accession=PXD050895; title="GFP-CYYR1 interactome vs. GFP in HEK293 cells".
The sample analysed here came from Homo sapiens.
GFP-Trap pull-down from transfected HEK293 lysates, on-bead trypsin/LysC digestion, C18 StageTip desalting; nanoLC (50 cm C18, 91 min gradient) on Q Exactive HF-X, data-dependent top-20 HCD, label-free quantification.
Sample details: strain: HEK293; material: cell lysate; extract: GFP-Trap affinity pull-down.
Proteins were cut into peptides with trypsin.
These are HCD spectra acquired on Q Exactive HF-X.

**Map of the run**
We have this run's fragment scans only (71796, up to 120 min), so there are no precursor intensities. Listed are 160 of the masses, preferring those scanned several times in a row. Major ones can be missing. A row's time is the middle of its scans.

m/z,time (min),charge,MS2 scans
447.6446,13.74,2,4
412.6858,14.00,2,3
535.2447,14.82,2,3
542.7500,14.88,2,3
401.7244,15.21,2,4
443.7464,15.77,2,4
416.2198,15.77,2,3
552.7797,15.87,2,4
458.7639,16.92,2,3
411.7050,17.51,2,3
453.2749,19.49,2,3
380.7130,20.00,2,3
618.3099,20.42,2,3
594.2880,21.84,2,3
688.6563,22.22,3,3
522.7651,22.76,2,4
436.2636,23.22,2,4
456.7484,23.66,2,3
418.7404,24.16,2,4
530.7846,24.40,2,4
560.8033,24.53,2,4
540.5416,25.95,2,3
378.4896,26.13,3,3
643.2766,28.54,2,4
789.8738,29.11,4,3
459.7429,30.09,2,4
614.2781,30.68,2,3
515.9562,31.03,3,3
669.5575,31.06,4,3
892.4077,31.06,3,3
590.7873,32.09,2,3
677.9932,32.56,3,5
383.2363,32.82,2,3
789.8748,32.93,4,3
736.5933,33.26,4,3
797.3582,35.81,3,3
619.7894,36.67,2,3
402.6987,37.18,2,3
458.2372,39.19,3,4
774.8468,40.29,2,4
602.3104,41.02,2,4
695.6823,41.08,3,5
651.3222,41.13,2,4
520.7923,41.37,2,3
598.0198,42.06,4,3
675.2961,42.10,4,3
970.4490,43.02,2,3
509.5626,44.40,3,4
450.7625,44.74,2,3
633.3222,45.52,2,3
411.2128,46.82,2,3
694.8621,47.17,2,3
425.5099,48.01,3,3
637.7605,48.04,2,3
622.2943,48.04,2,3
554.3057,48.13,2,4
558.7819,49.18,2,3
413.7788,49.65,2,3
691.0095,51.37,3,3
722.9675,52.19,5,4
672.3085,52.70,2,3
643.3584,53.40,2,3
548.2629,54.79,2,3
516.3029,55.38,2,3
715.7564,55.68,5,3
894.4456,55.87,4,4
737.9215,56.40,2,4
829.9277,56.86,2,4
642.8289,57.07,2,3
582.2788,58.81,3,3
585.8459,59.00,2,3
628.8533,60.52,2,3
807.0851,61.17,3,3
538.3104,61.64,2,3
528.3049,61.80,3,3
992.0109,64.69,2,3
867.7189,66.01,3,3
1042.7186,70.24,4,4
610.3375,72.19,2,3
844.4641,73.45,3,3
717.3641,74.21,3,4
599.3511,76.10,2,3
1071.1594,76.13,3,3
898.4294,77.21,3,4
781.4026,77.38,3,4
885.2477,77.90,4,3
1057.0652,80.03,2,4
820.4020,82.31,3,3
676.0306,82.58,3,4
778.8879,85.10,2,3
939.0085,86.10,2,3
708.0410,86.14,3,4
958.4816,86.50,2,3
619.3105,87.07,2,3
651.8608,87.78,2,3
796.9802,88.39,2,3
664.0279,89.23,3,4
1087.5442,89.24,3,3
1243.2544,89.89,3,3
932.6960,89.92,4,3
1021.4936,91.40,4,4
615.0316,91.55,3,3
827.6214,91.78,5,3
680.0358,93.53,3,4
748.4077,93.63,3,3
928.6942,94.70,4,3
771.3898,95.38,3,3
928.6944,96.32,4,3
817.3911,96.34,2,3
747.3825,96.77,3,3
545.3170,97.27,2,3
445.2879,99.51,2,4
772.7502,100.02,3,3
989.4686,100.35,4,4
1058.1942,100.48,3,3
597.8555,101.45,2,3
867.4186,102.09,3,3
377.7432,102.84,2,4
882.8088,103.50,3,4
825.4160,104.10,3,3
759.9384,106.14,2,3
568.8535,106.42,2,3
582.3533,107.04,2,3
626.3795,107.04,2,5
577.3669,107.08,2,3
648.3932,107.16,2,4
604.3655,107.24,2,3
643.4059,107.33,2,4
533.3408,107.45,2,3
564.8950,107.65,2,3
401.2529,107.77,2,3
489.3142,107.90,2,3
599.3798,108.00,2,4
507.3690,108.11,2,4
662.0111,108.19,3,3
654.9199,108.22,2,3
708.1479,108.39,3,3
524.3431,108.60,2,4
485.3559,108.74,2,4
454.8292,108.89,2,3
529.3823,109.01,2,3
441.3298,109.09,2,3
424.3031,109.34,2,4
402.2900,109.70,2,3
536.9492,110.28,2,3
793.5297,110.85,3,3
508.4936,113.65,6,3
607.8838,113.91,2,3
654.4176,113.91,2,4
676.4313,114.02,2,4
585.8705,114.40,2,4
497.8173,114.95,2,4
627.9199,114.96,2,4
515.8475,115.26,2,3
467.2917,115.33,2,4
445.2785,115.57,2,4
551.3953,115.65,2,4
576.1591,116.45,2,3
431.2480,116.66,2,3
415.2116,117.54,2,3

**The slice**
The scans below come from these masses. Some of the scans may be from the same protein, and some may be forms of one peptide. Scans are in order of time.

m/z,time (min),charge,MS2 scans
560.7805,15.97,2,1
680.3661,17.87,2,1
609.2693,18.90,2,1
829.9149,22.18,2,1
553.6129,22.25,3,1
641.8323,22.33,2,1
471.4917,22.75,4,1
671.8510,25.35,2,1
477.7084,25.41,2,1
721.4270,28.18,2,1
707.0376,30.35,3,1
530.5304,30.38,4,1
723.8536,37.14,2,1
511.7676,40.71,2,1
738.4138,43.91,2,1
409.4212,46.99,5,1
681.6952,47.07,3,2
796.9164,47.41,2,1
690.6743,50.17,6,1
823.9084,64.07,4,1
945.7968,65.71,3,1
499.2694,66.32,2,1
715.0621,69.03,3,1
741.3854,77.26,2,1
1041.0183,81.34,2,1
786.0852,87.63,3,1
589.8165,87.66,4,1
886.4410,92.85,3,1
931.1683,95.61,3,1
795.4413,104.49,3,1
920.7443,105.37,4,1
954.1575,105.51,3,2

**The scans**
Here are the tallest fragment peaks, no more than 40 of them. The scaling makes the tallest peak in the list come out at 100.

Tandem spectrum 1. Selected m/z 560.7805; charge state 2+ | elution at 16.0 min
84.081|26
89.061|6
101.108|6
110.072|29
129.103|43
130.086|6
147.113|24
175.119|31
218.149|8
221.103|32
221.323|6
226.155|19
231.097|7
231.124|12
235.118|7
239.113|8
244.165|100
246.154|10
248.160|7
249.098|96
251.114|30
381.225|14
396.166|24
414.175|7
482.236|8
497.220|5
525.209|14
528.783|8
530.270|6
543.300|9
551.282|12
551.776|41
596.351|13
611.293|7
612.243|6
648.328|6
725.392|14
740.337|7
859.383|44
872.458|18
Best match: (-17.03)-QHFESKHPK, near certain
Source protein: Zinc finger protein 706 (ZNF706, Q9Y5V0)
Fragment ions: y1 (147.113), y2 (244.165), y3 (381.225), y5 (596.351), y6 (725.392), y7 (872.458), b2 (249.098), b3 (396.166), b4 (525.209), b5 (612.243), b6 (740.337), y1-H2O (129.103), y1-NH3 (130.086), y2-H2O (226.155), b7-H2O (859.383), a2 (221.103), precursor-H2O²⁺ (551.776), internal-HP (235.118), internal-HFE (414.175), internal-ESKH (482.236), imm. K-NH3 (84.081), imm. K (101.108), imm. H (110.072)

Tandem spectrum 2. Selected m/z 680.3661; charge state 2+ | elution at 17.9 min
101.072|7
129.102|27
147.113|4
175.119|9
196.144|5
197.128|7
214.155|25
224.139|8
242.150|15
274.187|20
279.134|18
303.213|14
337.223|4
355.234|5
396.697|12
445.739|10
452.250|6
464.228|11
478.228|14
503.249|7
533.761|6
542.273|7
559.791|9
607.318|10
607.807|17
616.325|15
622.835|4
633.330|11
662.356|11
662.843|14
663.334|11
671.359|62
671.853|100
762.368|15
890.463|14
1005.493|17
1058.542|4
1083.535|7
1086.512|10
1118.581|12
Best match: QLIDKETNDRK, near certain
Source protein: Desmoplakin (DSP, P15924)
Fragment ions: y1 (147.113), y2 (303.213), y5 (633.330), y6 (762.368), y7 (890.463), y7²⁺ (445.739), y8 (1005.493), y8²⁺ (503.249), y9 (1118.581), y9²⁺ (559.791), y10²⁺ (616.325), b2 (242.150), b3 (355.234), b10²⁺ (607.318), y1-H2O (129.102), b2-H2O (224.139), b3-H2O (337.223), b4-H2O (452.250), a1 (101.072), a2 (214.155), precursor-H2O²⁺ (671.359), precursor-NH3²⁺ (671.853)

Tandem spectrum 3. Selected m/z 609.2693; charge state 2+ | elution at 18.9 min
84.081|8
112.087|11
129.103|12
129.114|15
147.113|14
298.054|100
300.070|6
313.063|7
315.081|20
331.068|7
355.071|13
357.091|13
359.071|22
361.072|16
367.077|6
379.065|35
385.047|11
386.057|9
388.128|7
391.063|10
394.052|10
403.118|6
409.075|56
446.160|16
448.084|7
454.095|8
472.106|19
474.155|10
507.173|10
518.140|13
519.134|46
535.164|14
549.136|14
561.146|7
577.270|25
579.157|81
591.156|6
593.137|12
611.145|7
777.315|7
Best match: TM(+15.99)RQEDYMK, likely; TMRQEDYM(+15.99)K, long shot
Positional isomers that this scan does not fully resolve.
Source protein: Desmoplakin (DSP, P15924)
Fragment ions (top candidate): y1 (147.113), b6 (777.315), y1-H2O (129.103), precursor-CH4SO²⁺ (577.270), imm. K-NH3 (84.081), imm. R-NH3 (112.087), imm. R (129.114)

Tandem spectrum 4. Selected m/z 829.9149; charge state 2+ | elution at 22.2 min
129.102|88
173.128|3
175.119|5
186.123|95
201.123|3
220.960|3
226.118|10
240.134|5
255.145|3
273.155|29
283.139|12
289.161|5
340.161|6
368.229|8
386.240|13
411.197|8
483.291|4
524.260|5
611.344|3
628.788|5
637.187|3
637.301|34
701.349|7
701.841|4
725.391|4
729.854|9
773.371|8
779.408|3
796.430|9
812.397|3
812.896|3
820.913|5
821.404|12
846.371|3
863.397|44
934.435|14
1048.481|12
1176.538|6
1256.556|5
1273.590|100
Best match: LSGKPQNAPEGYQNR, near certain
Source protein: Cell division cycle protein 20 homolog (CDC20, Q12834)
Fragment ions: y1 (175.119), y2 (289.161), y5 (637.301), y7 (863.397), y8 (934.435), y9 (1048.481), y10 (1176.538), y11 (1273.590), y12²⁺ (701.349), y13²⁺ (729.854), y14²⁺ (773.371), b2 (201.123), b4 (386.240), b5 (483.291), b6 (611.344), b7 (725.391), b8 (796.430), y7-NH3 (846.371), y11-NH3 (1256.556), y11-NH3²⁺ (628.788), b3-H2O (240.134), b4-H2O (368.229), b8-NH3 (779.408), a2 (173.128), precursor-H2O²⁺ (820.913), precursor-NH3²⁺ (821.404), internal-GK (186.123), internal-PQ (226.118), internal-SGK-H2O (255.145), internal-SGK (273.155), internal-NAP (283.139), internal-PQN (340.161), internal-PQNA (411.197)

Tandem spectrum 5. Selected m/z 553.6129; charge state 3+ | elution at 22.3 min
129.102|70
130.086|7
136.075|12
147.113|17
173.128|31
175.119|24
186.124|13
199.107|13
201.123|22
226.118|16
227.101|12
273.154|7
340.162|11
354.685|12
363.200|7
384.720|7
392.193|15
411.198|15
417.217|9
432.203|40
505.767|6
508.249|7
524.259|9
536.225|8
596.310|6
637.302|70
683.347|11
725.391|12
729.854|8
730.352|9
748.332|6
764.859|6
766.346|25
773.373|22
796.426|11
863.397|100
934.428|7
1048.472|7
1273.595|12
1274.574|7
The same neutral mass as scan 4, in a different charge state and at about the same time. Recurring here: that scan's y1, y5, y7, y8, y9, y11, y13²⁺ and y14²⁺.
Best match: LSGKPQNAPEGYQNR, near certain
Source protein: Cell division cycle protein 20 homolog (CDC20, Q12834)
Fragment ions: y1 (175.119), y3 (417.217), y5 (637.302), y6 (766.346), y7 (863.397), y7²⁺ (432.203), y8 (934.428), y9 (1048.472), y11 (1273.595), y13²⁺ (729.854), y14²⁺ (773.373), b2 (201.123), b7 (725.391), b7²⁺ (363.200), b8 (796.426), y6-H2O (748.332), y14-NH3²⁺ (764.859), b7-NH3²⁺ (354.685), a2 (173.128), internal-GK (186.124), internal-PE-CO (199.107), internal-PQ (226.118), internal-PE (227.101), internal-SGK (273.154), internal-PQN (340.162), internal-PQNA (411.198), internal-PQNAP (508.249), imm. Y (136.075), y13²⁺ M+1 (730.352)

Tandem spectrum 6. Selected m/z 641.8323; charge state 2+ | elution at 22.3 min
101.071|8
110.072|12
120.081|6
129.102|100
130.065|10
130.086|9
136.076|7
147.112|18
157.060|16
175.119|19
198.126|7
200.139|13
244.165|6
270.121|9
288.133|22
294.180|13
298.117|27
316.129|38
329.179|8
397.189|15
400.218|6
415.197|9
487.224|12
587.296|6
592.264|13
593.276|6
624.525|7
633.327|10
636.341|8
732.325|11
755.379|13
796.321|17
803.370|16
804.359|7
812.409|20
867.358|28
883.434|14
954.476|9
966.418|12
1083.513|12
Best match: AKEAAGPAPSPMR, near certain
Source protein: Cell division cycle protein 20 homolog (CDC20, Q12834)
Fragment ions: y1 (175.119), y5 (587.296), y7 (755.379), y8 (812.409), y9 (883.434), y10 (954.476), y11 (1083.513), b2 (200.139), b3 (329.179), b4 (400.218), precursor-NH3²⁺ (633.327), internal-SPM (316.129)

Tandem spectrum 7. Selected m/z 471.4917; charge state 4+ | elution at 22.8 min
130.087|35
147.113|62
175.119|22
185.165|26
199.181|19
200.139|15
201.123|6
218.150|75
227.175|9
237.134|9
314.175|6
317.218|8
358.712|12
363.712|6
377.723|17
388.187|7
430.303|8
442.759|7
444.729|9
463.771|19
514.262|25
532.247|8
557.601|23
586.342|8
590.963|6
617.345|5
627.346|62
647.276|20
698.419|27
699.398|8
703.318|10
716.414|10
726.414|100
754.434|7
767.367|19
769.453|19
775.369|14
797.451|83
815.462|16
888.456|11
Best match: IVHKGDECILKDNNER, near certain
Source protein: Desmoplakin (DSP, P15924)
Fragment ions: y1 (175.119), y4 (532.247), y5 (647.276), y6 (775.369), y6²⁺ (388.187), y7 (888.456), y7²⁺ (444.729), y12²⁺ (703.318), y13²⁺ (767.367), y14³⁺ (557.601), a2 (185.165)
Probably co-isolated: RVEELVAK, 2+, precursor 472.28. Ions: y1 (147.113), y2 (218.150), y3 (317.218), y4 (430.303), b4 (514.262), b5 (627.346), b6 (726.414), b7 (797.451)

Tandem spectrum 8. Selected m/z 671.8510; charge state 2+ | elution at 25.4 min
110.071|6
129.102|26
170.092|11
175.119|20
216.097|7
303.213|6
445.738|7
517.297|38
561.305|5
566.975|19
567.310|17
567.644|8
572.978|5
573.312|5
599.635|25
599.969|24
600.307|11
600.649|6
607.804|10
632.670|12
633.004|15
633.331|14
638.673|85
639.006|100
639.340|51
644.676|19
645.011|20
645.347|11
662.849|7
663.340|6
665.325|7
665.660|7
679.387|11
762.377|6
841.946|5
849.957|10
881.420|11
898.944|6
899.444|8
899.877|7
Against scan 2, this peptide measures about 17.03 Da lighter. The peaks in common include scan 2's y2, y5, y6 and y7²⁺.
Best match: (-17.03)-QLIDKETNDRK, very likely
Source protein: Desmoplakin (DSP, P15924)
Fragment ions: y2 (303.213), y5 (633.331), y6 (762.377), y7²⁺ (445.738), y1-H2O (129.102), precursor-H2O²⁺ (662.849), precursor-NH3²⁺ (663.340)

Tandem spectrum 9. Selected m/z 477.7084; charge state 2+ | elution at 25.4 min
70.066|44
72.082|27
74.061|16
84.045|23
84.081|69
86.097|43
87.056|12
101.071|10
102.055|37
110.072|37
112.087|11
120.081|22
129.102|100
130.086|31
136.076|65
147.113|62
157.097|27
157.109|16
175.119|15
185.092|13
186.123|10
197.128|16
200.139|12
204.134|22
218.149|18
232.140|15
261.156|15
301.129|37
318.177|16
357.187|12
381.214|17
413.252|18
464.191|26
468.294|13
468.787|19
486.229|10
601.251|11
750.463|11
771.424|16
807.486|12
Best match: (-17.03)-QIEHCEGR, near certain
Source protein: Desmoplakin (DSP, P15924)
Fragment ions: y1 (175.119), y2 (232.140), y4 (464.191), y5 (601.251), y5²⁺ (301.129), y1-H2O (157.109), a1 (84.045), a2 (197.128), imm. L/I (86.097), imm. Q (101.071), imm. E (102.055), imm. H (110.072), imm. R-NH3 (112.087)
Probably co-isolated: RPIVGLGGGK, 2+, precursor 477.30. Ions: y1 (147.113), y2 (204.134), y3 (261.156), y4 (318.177), b8 (750.463), b9 (807.486)

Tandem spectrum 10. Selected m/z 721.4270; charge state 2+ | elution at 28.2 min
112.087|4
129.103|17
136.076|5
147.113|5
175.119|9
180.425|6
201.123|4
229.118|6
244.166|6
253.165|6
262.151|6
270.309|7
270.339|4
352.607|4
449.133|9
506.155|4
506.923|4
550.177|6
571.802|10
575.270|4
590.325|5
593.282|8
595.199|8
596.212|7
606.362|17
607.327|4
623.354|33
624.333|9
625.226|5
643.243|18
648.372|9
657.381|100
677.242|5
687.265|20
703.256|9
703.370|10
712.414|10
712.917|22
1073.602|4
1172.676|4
Best match: LRVLLQEEGTRK, very likely
Source protein: Desmoplakin (DSP, P15924)
Fragment ions: y1 (147.113), y5 (590.325), y9 (1073.602), y10 (1172.676), b11²⁺ (648.372), y1-H2O (129.103), b2-NH3 (253.165), precursor-H2O²⁺ (712.414), precursor-NH3²⁺ (712.917), imm. R-NH3 (112.087)

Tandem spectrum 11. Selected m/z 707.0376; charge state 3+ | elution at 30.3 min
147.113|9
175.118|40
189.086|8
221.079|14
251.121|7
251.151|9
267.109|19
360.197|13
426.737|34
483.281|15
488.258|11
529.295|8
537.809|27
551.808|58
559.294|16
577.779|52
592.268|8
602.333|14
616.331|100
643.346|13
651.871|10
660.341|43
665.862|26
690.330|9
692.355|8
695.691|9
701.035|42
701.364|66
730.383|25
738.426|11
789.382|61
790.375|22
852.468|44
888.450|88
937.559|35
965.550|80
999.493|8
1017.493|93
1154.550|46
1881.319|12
Best match: VLRTPGNNLHEVETAQGQR, near certain
Source protein: Probable RNA-binding protein EIF1AD (EIF1AD, Q8N9N8)
Fragment ions: y1 (175.118), y3 (360.197), y4 (488.258), y5 (559.294), y6 (660.341), y7 (789.382), y8 (888.450), y9 (1017.493), y10 (1154.550), y10²⁺ (577.779), b7 (738.426), b8 (852.468), b8²⁺ (426.737), b9 (965.550), b9²⁺ (483.281), b10²⁺ (551.808), b11²⁺ (616.331), b12²⁺ (665.862), b13²⁺ (730.383), y9-H2O (999.493), a9 (937.559), precursor-H2O³⁺ (701.035), precursor-NH3³⁺ (701.364), internal-LH (251.151), internal-HE (267.109)

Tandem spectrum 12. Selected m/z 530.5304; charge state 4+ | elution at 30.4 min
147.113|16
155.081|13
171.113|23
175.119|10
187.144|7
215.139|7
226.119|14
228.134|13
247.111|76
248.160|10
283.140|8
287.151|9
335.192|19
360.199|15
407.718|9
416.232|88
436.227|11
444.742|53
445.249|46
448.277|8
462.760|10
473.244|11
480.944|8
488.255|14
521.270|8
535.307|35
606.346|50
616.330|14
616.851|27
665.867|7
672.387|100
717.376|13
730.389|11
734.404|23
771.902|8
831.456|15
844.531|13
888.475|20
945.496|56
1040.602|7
The same neutral mass as scan 11, in a different charge state and at about the same time. Shared peaks include scan 11's b11²⁺, b12²⁺, b13²⁺, y1, y3 and y4.
Best match: VLRTPGNNLHEVETAQGQR, very likely
Source protein: Probable RNA-binding protein EIF1AD (EIF1AD, Q8N9N8)
Fragment ions: y1 (175.119), y3 (360.199), y4 (488.255), b11²⁺ (616.330), b12²⁺ (665.867), b13²⁺ (730.389), b14-H2O²⁺ (771.902)

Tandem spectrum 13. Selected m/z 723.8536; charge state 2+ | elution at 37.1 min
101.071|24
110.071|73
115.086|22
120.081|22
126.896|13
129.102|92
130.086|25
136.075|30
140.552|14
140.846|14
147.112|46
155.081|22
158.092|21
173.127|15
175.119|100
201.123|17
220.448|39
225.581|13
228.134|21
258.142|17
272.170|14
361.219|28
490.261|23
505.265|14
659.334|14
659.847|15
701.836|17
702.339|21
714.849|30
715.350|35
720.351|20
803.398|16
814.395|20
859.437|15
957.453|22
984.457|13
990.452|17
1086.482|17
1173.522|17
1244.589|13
Best match: (-17.03)-QVTQMRTEESVR, very likely
Source protein: Desmoplakin (DSP, P15924)
Fragment ions: y1 (175.119), y3 (361.219), y4 (490.261), y6 (720.351), b8 (957.453), b9 (1086.482), b10 (1173.522), y1-NH3 (158.092), y6-H2O (702.339), y7-NH3 (859.437), y8-NH3 (990.452), y11-H2O²⁺ (659.334), precursor-H2O²⁺ (714.849), precursor-NH3²⁺ (715.350), imm. Q (101.071)

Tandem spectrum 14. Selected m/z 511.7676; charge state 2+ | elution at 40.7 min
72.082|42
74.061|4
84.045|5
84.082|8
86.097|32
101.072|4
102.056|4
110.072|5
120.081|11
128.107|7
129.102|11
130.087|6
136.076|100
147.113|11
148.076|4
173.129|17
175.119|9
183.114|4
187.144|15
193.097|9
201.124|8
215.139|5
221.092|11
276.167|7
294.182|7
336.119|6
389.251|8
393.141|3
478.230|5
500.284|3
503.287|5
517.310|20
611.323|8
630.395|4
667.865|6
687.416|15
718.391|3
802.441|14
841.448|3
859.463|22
Best match: YGDGIQLTR, near certain
Source protein: Desmoplakin (DSP, P15924)
Fragment ions: y1 (175.119), y2 (276.167), y3 (389.251), y4 (517.310), y5 (630.395), y6 (687.416), y7 (802.441), y8 (859.463), b2 (221.092), b3 (336.119), b4 (393.141), y4-NH3 (500.284), y8-H2O (841.448), a2 (193.097), internal-LT-CO (187.144), internal-LT (215.139), imm. T (74.061), imm. Q-NH3 (84.045), imm. L/I (86.097), imm. Q (101.072), imm. Y (136.076)

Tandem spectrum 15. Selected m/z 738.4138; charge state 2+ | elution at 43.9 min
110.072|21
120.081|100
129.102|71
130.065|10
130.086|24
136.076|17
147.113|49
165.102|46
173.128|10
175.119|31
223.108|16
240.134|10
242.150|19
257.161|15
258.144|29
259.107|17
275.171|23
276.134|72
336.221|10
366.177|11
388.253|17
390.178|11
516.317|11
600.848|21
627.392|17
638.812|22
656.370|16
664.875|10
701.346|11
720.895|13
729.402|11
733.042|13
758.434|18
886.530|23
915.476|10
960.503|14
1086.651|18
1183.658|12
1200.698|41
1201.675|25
Best match: FQNSLKELQLQK, near certain
Source protein: Desmoplakin (DSP, P15924)
Fragment ions: y1 (147.113), y2 (275.171), y3 (388.253), y4 (516.317), y6 (758.434), y7 (886.530), y9 (1086.651), y10 (1200.698), y10²⁺ (600.848), y11²⁺ (664.875), b2 (276.134), b3 (390.178), b8 (960.503), b10 (1201.675), y1-H2O (129.102), y1-NH3 (130.086), y2-H2O (257.161), y2-NH3 (258.144), y11-NH3²⁺ (656.370), b2-NH3 (259.107), b10-H2O (1183.658), precursor-H2O²⁺ (729.402), internal-LQ (242.150), imm. F (120.081)

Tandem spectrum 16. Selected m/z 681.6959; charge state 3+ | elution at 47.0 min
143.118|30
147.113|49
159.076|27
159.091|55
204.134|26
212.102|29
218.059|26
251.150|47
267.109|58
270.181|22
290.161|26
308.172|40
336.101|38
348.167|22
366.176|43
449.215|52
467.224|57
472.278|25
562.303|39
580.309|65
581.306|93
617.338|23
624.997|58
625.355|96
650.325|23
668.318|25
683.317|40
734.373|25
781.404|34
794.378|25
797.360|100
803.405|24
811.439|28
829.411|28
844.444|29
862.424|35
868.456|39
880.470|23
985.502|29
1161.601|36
Best match: GIHNSIGDYRWQLDKIK, very likely
Source protein: Desmoplakin (DSP, P15924)
Fragment ions: y1 (147.113), y9²⁺ (625.355), y13²⁺ (811.439), y14²⁺ (868.456), y15³⁺ (624.997), b3 (308.172), b8 (794.378), b11²⁺ (650.325), b3-H2O (290.161), a2 (143.118), imm. W (159.091)
Probably co-isolated: LCSAHGVLVPGGFGVRGTEGK, 3+, precursor 681.03. Ions: y2 (204.134), b7 (668.318), b8 (781.404), b9 (880.470), y12 (1161.601)

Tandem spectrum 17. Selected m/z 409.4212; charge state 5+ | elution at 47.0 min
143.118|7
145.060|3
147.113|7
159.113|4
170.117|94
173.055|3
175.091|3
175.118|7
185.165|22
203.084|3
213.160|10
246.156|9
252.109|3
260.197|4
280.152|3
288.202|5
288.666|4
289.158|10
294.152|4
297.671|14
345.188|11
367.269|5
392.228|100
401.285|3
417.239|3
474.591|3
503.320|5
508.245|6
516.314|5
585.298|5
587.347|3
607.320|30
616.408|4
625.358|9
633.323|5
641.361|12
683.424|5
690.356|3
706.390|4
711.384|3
Best match: GIHNSIGDYRWQLDKIK, very likely
Source protein: Desmoplakin (DSP, P15924)
Fragment ions: y1 (147.113), y2 (260.197), y4 (503.320), y5 (616.408), y9²⁺ (625.358), y9³⁺ (417.239), y11²⁺ (711.384), y11³⁺ (474.591), a2 (143.118)

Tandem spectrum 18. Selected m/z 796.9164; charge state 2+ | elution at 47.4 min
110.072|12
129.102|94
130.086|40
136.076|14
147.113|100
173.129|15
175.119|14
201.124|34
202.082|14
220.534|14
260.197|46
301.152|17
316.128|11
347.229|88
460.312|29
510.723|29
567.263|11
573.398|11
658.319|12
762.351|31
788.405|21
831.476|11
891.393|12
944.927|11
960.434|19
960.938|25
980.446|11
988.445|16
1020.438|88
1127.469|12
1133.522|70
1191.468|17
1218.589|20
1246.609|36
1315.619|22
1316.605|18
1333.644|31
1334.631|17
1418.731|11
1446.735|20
Best match: VRNNYDEEIISLK, near certain
Source protein: Desmoplakin (DSP, P15924)
Fragment ions: y1 (147.113), y2 (260.197), y3 (347.229), y4 (460.312), y5 (573.398), y7 (831.476), b6 (762.351), b7 (891.393), b8 (1020.438), b8²⁺ (510.723), b9 (1133.522), b9²⁺ (567.263), b10 (1246.609), b11 (1333.644), b12 (1446.735), y1-H2O (129.102), y1-NH3 (130.086), b11-H2O (1315.619), b11-NH3 (1316.605), b11-H2O²⁺ (658.319), a12 (1418.731), precursor-NH3²⁺ (788.405), internal-IS-CO (173.129), internal-IS (201.124), imm. Y (136.076)

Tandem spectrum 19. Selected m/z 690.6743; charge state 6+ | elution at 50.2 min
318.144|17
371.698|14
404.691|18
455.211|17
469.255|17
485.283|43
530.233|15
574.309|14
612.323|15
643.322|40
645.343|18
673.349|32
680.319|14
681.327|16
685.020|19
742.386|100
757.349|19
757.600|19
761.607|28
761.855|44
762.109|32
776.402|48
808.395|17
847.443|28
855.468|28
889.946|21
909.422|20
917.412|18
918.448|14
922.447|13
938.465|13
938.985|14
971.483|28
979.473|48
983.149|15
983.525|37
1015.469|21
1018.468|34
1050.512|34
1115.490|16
Best match: HYQTLVIQLPGYPQHQTVTTTEITHHGTCQDVNHNK, very likely
Source protein: Desmoplakin (DSP, P15924)
Fragment ions: y10 (1115.490), y16²⁺ (917.412), y18²⁺ (1018.468), y24³⁺ (909.422), b4 (530.233), b5 (643.322), b6 (742.386), b6²⁺ (371.698), b7 (855.468), b8 (983.525), internal-PGY (318.144)
Probably co-isolated: GMAAAGNYAWVNR, 2+, precursor 690.83. Ions: y4 (574.309), y5 (645.343), y7 (922.447), y8 (979.473), y9 (1050.512)

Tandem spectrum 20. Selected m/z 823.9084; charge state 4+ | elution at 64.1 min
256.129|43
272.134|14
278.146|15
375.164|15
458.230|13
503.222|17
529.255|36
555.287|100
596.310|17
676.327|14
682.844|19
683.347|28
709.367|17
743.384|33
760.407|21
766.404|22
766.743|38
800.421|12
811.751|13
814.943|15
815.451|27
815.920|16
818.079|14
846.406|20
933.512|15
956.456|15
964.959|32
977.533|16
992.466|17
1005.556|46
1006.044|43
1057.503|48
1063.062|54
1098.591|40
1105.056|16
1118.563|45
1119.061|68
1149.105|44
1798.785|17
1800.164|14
Best match: RDPNLFPFEKEGPHYTPPIPNYQPPEGR, very likely
Source protein: Large ribosomal subunit protein mL40 (MRPL40, Q9NQ50)
Fragment ions: y4 (458.230), y5 (555.287), y5²⁺ (278.146), y6 (683.347), y7 (846.406), y9 (1057.503), y9²⁺ (529.255), y12²⁺ (682.844), b2 (272.134), b5 (596.310), b6 (743.384), b16²⁺ (964.959), b19²⁺ (1118.563), b16-NH3²⁺ (956.456), internal-PNY (375.164), internal-PNYQ (503.222), b19²⁺ M+1 (1119.061)

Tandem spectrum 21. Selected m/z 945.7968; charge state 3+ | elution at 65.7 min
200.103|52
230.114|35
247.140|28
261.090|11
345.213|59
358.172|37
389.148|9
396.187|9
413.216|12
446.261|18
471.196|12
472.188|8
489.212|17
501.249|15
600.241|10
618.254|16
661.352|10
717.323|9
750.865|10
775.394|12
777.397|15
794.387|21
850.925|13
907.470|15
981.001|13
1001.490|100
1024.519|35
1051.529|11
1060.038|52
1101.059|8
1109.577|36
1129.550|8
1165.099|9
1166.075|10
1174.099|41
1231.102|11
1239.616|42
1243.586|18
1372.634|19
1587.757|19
Best match: SAAQMEVASFLLSKENQPENSQTPTK, near certain
Source protein: Cell division cycle protein 20 homolog (CDC20, Q12834)
Fragment ions: y3 (345.213), y4 (446.261), y6 (661.352), y7 (775.394), y9 (1001.490), y9²⁺ (501.249), y10 (1129.550), y11 (1243.586), y12 (1372.634), y13²⁺ (750.865), y14 (1587.757), y14²⁺ (794.387), y15²⁺ (850.925), y16²⁺ (907.470), y17²⁺ (981.001), y18²⁺ (1024.519), y19²⁺ (1060.038), y20²⁺ (1109.577), y21²⁺ (1174.099), y22²⁺ (1239.616), b3 (230.114), b4 (358.172), b5 (489.212), b6 (618.254), b7 (717.323), y19-NH3²⁺ (1051.529), y20-NH3²⁺ (1101.059), y22-NH3²⁺ (1231.102), b5-NH3 (472.188), b6-H2O (600.241), internal-AQ (200.103), internal-ME (261.090), internal-QME (389.148)

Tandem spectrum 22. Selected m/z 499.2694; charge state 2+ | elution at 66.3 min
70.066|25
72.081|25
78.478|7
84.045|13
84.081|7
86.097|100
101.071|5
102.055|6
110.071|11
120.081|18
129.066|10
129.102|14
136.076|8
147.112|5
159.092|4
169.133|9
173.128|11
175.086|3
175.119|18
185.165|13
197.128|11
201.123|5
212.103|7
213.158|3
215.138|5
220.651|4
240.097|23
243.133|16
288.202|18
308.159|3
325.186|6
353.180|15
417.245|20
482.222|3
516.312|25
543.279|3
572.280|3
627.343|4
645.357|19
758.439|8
Best match: (-17.03)-QQLEVELR, near certain
Source protein: Desmoplakin (DSP, P15924)
Fragment ions: y1 (175.119), y2 (288.202), y3 (417.245), y4 (516.312), y5 (645.357), y6 (758.439), b2 (240.097), b3 (353.180), b4 (482.222), y5-H2O (627.343), a1 (84.045), a2 (212.103), a3 (325.186), internal-LE-CO (215.138), internal-LE (243.133), imm. V (72.081), imm. L/I (86.097), imm. Q (101.071), imm. E (102.055)

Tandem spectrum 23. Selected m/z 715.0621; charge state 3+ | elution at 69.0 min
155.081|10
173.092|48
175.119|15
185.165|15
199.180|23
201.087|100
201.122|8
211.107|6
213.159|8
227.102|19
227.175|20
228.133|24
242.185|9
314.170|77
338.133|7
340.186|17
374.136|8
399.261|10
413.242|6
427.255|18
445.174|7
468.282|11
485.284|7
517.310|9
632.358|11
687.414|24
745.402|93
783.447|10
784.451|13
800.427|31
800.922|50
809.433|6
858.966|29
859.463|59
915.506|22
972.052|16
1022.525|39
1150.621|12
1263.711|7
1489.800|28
Relative to scan 14, this peptide measures about 1120.64 Da heavier. The peaks in common include that scan's y1, y4, y6 and y8.
Best match: AELIVQPELKYGDGIQLTR, near certain
Source protein: Desmoplakin (DSP, P15924)
Fragment ions: y1 (175.119), y4 (517.310), y6 (687.414), y8 (859.463), y9 (1022.525), y10 (1150.621), y11 (1263.711), y11²⁺ (632.358), y13 (1489.800), y13²⁺ (745.402), y14²⁺ (809.433), y15²⁺ (858.966), y16²⁺ (915.506), y17²⁺ (972.052), b2 (201.087), b3 (314.170), b4 (427.255), y14-H2O²⁺ (800.427), y14-NH3²⁺ (800.922), a2 (173.092), a4 (399.261), internal-IV-CO (185.165), internal-LI-CO (199.180), internal-IV (213.159), internal-PE (227.102), internal-LI (227.175), internal-VQ (228.133), internal-LK (242.185), internal-PEL (340.186), internal-PELK (468.282)

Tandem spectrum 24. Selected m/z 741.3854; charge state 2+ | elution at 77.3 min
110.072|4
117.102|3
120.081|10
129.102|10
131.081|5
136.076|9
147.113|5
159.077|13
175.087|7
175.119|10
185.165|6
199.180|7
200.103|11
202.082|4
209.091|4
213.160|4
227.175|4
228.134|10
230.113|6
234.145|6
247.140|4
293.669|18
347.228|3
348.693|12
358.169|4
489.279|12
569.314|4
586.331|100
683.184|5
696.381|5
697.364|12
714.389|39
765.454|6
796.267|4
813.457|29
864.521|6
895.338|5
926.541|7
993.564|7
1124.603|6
Compared with scan 21, the neutral mass is about 1353.61 Da lighter. Shared peaks include scan 21's b3 and b4. Shifted by that mass: scan 21's y14 to 234.145 (y2 here).
Best match: SAAQMEVASFLLSK, near certain
Source protein: Cell division cycle protein 20 homolog (CDC20, Q12834)
Fragment ions: y1 (147.113), y2 (234.145), y3 (347.228), y7 (765.454), y8 (864.521), y9 (993.564), y10 (1124.603), b2 (159.077), b3 (230.113), b4 (358.169), y1-H2O (129.102), a2 (131.081), imm. F (120.081)

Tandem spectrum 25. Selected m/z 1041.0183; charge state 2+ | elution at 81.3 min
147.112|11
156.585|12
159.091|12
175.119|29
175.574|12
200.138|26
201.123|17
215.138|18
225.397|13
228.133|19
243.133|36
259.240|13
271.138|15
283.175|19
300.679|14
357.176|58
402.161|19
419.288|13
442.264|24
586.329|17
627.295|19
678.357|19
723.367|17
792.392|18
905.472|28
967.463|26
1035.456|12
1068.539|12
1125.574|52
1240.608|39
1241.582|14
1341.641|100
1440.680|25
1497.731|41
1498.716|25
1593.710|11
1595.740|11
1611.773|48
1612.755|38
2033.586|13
Best match: LENINGVTDGYLNSLCTVR, near certain
Source protein: Desmoplakin (DSP, P15924)
Fragment ions: y1 (175.119), y6 (678.357), y7 (792.392), y8 (905.472), y9 (1068.539), y10 (1125.574), y11 (1240.608), y12 (1341.641), y14 (1497.731), y15 (1611.773), b2 (243.133), b3 (357.176), b7-NH3 (723.367), a2 (215.138), internal-NI-CO (200.138), internal-VT (201.123), internal-NI (228.133), internal-NGV (271.138)

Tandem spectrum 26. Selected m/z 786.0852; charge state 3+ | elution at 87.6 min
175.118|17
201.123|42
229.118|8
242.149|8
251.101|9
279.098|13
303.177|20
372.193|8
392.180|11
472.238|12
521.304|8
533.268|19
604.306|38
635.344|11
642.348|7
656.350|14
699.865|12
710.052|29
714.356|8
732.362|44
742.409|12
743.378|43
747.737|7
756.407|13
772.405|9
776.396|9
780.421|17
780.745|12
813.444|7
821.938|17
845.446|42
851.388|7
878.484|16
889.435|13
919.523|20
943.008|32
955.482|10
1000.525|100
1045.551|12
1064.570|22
Best match: DLKDEIVRLNDSILQATEQR, near certain
Source protein: Desmoplakin (DSP, P15924)
Fragment ions: y1 (175.118), y2 (303.177), y4 (533.268), y5 (604.306), y6 (732.362), y7 (845.446), y9 (1045.551), y13²⁺ (772.405), y14²⁺ (821.938), y15²⁺ (878.484), y16²⁺ (943.008), y17²⁺ (1000.525), y18²⁺ (1064.570), y18³⁺ (710.052), b2 (229.118), b4 (472.238), b6 (714.356), b7 (813.444), b11²⁺ (656.350), b12²⁺ (699.865), b13²⁺ (756.407), a2 (201.123), precursor-NH3³⁺ (780.421), internal-LQ (242.149)

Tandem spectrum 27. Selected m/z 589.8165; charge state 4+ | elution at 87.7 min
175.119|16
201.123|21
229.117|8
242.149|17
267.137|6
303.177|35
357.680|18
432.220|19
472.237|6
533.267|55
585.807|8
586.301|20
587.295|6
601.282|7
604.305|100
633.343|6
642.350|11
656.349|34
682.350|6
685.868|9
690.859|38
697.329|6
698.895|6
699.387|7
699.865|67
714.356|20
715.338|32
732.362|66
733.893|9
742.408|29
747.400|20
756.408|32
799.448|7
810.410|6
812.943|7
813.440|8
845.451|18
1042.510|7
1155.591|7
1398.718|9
Same neutral mass as scan 26, in a different charge state and at about the same time. Recurring here: that scan's b12²⁺, b13²⁺, y1, y2, y4, y5, y6 and y7.
Best match: DLKDEIVRLNDSILQATEQR, near certain
Source protein: Desmoplakin (DSP, P15924)
Fragment ions: y1 (175.119), y2 (303.177), y3 (432.220), y4 (533.267), y4²⁺ (267.137), y5 (604.305), y6 (732.362), y7 (845.451), b2 (229.117), b4 (472.237), b5 (601.282), b7 (813.440), b11²⁺ (656.349), b12 (1398.718), b12²⁺ (699.865), b13²⁺ (756.408), b14²⁺ (812.943), b17³⁺ (642.350), y5-H2O (586.301), y6-NH3 (715.338), y6-H2O²⁺ (357.680), b12-H2O²⁺ (690.859), b13-H2O²⁺ (747.400), a2 (201.123), internal-LQ (242.149)

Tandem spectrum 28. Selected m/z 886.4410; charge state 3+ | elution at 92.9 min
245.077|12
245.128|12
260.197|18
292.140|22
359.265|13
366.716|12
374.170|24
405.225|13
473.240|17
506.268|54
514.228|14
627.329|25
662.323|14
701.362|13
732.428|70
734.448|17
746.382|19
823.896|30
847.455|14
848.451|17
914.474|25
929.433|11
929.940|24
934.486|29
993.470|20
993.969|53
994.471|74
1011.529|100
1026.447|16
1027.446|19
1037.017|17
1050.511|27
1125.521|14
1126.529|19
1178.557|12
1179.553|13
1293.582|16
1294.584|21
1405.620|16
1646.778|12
Best match: KLGIDDLVHFDFMDPPAPETLMR, toss-up
Source protein: ATP-dependent RNA helicase DHX15 (DHX15, O43143), if the peptide is right
Fragment ions: y6 (746.382), y8 (914.474), y9 (1011.529), y9²⁺ (506.268), b11²⁺ (627.329), b14 (1646.778), b14²⁺ (823.896)

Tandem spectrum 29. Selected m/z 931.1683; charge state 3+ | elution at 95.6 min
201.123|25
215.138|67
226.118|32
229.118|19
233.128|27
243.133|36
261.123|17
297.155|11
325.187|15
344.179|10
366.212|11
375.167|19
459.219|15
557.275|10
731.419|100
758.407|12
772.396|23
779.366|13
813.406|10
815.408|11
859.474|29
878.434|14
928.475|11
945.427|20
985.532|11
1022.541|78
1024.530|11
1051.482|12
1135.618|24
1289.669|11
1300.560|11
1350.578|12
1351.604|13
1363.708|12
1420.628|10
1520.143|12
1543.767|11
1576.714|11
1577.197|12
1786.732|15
Best match: TLESQAVETEKVLDIIYQPQAIFR, very likely
Source protein: Notchless protein homolog 1 (NLE1, Q9NVX2)
Fragment ions: y6 (731.419), y6²⁺ (366.212), y7 (859.474), y8 (1022.541), y9 (1135.618), b2 (215.138), b3 (344.179), b14 (1543.767), b14²⁺ (772.396), internal-VE-CO (201.123), internal-QP (226.118), internal-VE (229.118), internal-LE (243.133), internal-PQA (297.155)

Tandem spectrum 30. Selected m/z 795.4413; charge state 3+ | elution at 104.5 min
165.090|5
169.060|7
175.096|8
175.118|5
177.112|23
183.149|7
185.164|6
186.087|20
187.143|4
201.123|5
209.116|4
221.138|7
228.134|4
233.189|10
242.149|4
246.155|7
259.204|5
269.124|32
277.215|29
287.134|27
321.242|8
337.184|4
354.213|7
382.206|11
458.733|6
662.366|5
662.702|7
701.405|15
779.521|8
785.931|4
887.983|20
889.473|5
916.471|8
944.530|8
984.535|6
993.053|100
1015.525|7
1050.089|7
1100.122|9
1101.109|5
Best match: GQTLPLGFMVNLLALDGLREAR, very likely
Source protein: SAC3 domain-containing protein 1 (SAC3D1, A6NKF1)
Fragment ions: y1 (175.118), y2 (246.155), y6 (701.405), y14²⁺ (785.931), y16²⁺ (887.983), y17²⁺ (944.530), y18²⁺ (993.053), y20²⁺ (1100.122), b2 (186.087), b3 (287.134), y12-NH3²⁺ (662.366), y18-NH3²⁺ (984.535), b2-NH3 (169.060), b3-H2O (269.124), b4-H2O (382.206), internal-NL (228.134)

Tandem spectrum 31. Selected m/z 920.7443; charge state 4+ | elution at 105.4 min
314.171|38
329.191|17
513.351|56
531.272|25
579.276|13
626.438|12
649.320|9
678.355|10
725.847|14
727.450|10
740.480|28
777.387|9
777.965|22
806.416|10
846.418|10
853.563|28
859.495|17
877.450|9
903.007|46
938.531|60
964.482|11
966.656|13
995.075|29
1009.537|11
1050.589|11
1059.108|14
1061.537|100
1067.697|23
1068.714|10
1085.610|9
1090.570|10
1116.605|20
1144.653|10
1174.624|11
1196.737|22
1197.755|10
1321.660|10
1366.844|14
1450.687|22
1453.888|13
Best match: IAELCANSIKDYELQLASYTSGLETLLNIPIKR, near certain
Source protein: Desmoplakin (DSP, P15924)
Fragment ions: y4 (513.351), y5 (626.438), y6 (740.480), y7 (853.563), y8 (966.656), y9 (1067.697), y10 (1196.737), y12 (1366.844), y13 (1453.888), y13²⁺ (727.450), y14²⁺ (777.965), y15²⁺ (859.495), y16²⁺ (903.007), y17²⁺ (938.531), y18²⁺ (995.075), y19²⁺ (1059.108), b3 (314.171), b12 (1321.660), b13 (1450.687), b13²⁺ (725.847), b15²⁺ (846.418), y19-NH3²⁺ (1050.589)

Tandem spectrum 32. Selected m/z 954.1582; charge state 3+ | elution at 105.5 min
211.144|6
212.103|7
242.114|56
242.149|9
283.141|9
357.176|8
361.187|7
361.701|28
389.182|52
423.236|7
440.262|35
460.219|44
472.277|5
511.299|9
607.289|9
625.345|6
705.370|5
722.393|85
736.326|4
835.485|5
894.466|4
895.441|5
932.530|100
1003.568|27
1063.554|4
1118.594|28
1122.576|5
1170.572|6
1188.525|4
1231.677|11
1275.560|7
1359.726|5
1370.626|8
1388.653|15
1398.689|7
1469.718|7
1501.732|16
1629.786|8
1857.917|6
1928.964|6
Best match: (+42.01)-AQFAFESDLHSLLQLDAPIPNAPPAR, near certain
Source protein: Cell division cycle protein 20 homolog (CDC20, Q12834)
Fragment ions: y4 (440.262), y5 (511.299), y6 (625.345), y7 (722.393), y7²⁺ (361.701), y8 (835.485), y9 (932.530), y10 (1003.568), y11 (1118.594), y12 (1231.677), y13 (1359.726), b2 (242.114), b3 (389.182), b4 (460.219), b5 (607.289), b6 (736.326), b10 (1188.525), b11 (1275.560), b12 (1388.653), b13 (1501.732), b14 (1629.786), b16 (1857.917), y4-NH3 (423.236), y7-NH3 (705.370), b12-H2O (1370.626), a3 (361.187), internal-PI (211.144), internal-PN (212.103), internal-LQ (242.149), internal-PNA (283.141), internal-QLD (357.176)

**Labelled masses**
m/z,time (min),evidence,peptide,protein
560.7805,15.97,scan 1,(-17.03)-QHFESKHPK,ZNF706
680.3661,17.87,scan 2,QLIDKETNDRK,DSP
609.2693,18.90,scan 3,TM(+15.99)RQEDYMK (site uncertain),DSP
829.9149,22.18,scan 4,LSGKPQNAPEGYQNR,CDC20
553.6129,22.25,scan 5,LSGKPQNAPEGYQNR,CDC20
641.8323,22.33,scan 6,AKEAAGPAPSPMR,CDC20
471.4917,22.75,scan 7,IVHKGDECILKDNNER,DSP
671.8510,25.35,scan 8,(-17.03)-QLIDKETNDRK,DSP
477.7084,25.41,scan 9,(-17.03)-QIEHCEGR,DSP
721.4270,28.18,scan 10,LRVLLQEEGTRK,DSP
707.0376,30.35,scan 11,VLRTPGNNLHEVETAQGQR,EIF1AD
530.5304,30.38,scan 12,VLRTPGNNLHEVETAQGQR,EIF1AD
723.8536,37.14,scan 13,(-17.03)-QVTQMRTEESVR,DSP
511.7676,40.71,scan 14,YGDGIQLTR,DSP
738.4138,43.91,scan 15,FQNSLKELQLQK,DSP
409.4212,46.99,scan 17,GIHNSIGDYRWQLDKIK,DSP
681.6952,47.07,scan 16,GIHNSIGDYRWQLDKIK,DSP
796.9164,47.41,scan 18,VRNNYDEEIISLK,DSP
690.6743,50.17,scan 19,HYQTLVIQLPGYPQHQTVTTTEITHHGTCQDVNHNK,DSP
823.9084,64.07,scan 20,RDPNLFPFEKEGPHYTPPIPNYQPPEGR,MRPL40
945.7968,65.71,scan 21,SAAQMEVASFLLSKENQPENSQTPTK,CDC20
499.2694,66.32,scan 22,(-17.03)-QQLEVELR,DSP
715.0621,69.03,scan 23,AELIVQPELKYGDGIQLTR,DSP
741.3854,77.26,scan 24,SAAQMEVASFLLSK,CDC20
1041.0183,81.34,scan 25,LENINGVTDGYLNSLCTVR,DSP
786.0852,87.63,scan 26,DLKDEIVRLNDSILQATEQR,DSP
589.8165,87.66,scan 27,DLKDEIVRLNDSILQATEQR,DSP
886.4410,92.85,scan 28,KLGIDDLVHFDFMDPPAPETLMR (uncertain),"DHX15, if the peptide is right"
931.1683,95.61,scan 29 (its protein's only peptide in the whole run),TLESQAVETEKVLDIIYQPQAIFR,NLE1 (rests on one peptide)
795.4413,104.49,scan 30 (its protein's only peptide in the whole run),GQTLPLGFMVNLLALDGLREAR,SAC3D1 (rests on one peptide)
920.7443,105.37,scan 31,IAELCANSIKDYELQLASYTSGLETLLNIPIKR,DSP
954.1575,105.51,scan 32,(+42.01)-AQFAFESDLHSLLQLDAPIPNAPPAR,CDC20

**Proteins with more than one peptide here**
- Scans 2, 3, 7, 8, 9, 10, 13, 14, 15, 16, 17, 18, 19, 22, 23, 25, 26, 27 and 31: 16 peptides of Desmoplakin (DSP, P15924). These scans cover residues 85-103, 223-239, 475-490, 570-578, 618-653, 678-685, 753-771, 950-982, 1174-1185, 1248-1267, 1351-1363, 1445-1464, 1488-1498 and 1559-1570 of its 2871 residues.
- Scans 4, 5, 6, 21, 24 and 32: 5 peptides of Cell division cycle protein 20 homolog (CDC20, Q12834). These scans cover residues 2-27, 32-44, 84-109 and 133-147 of its 499 residues.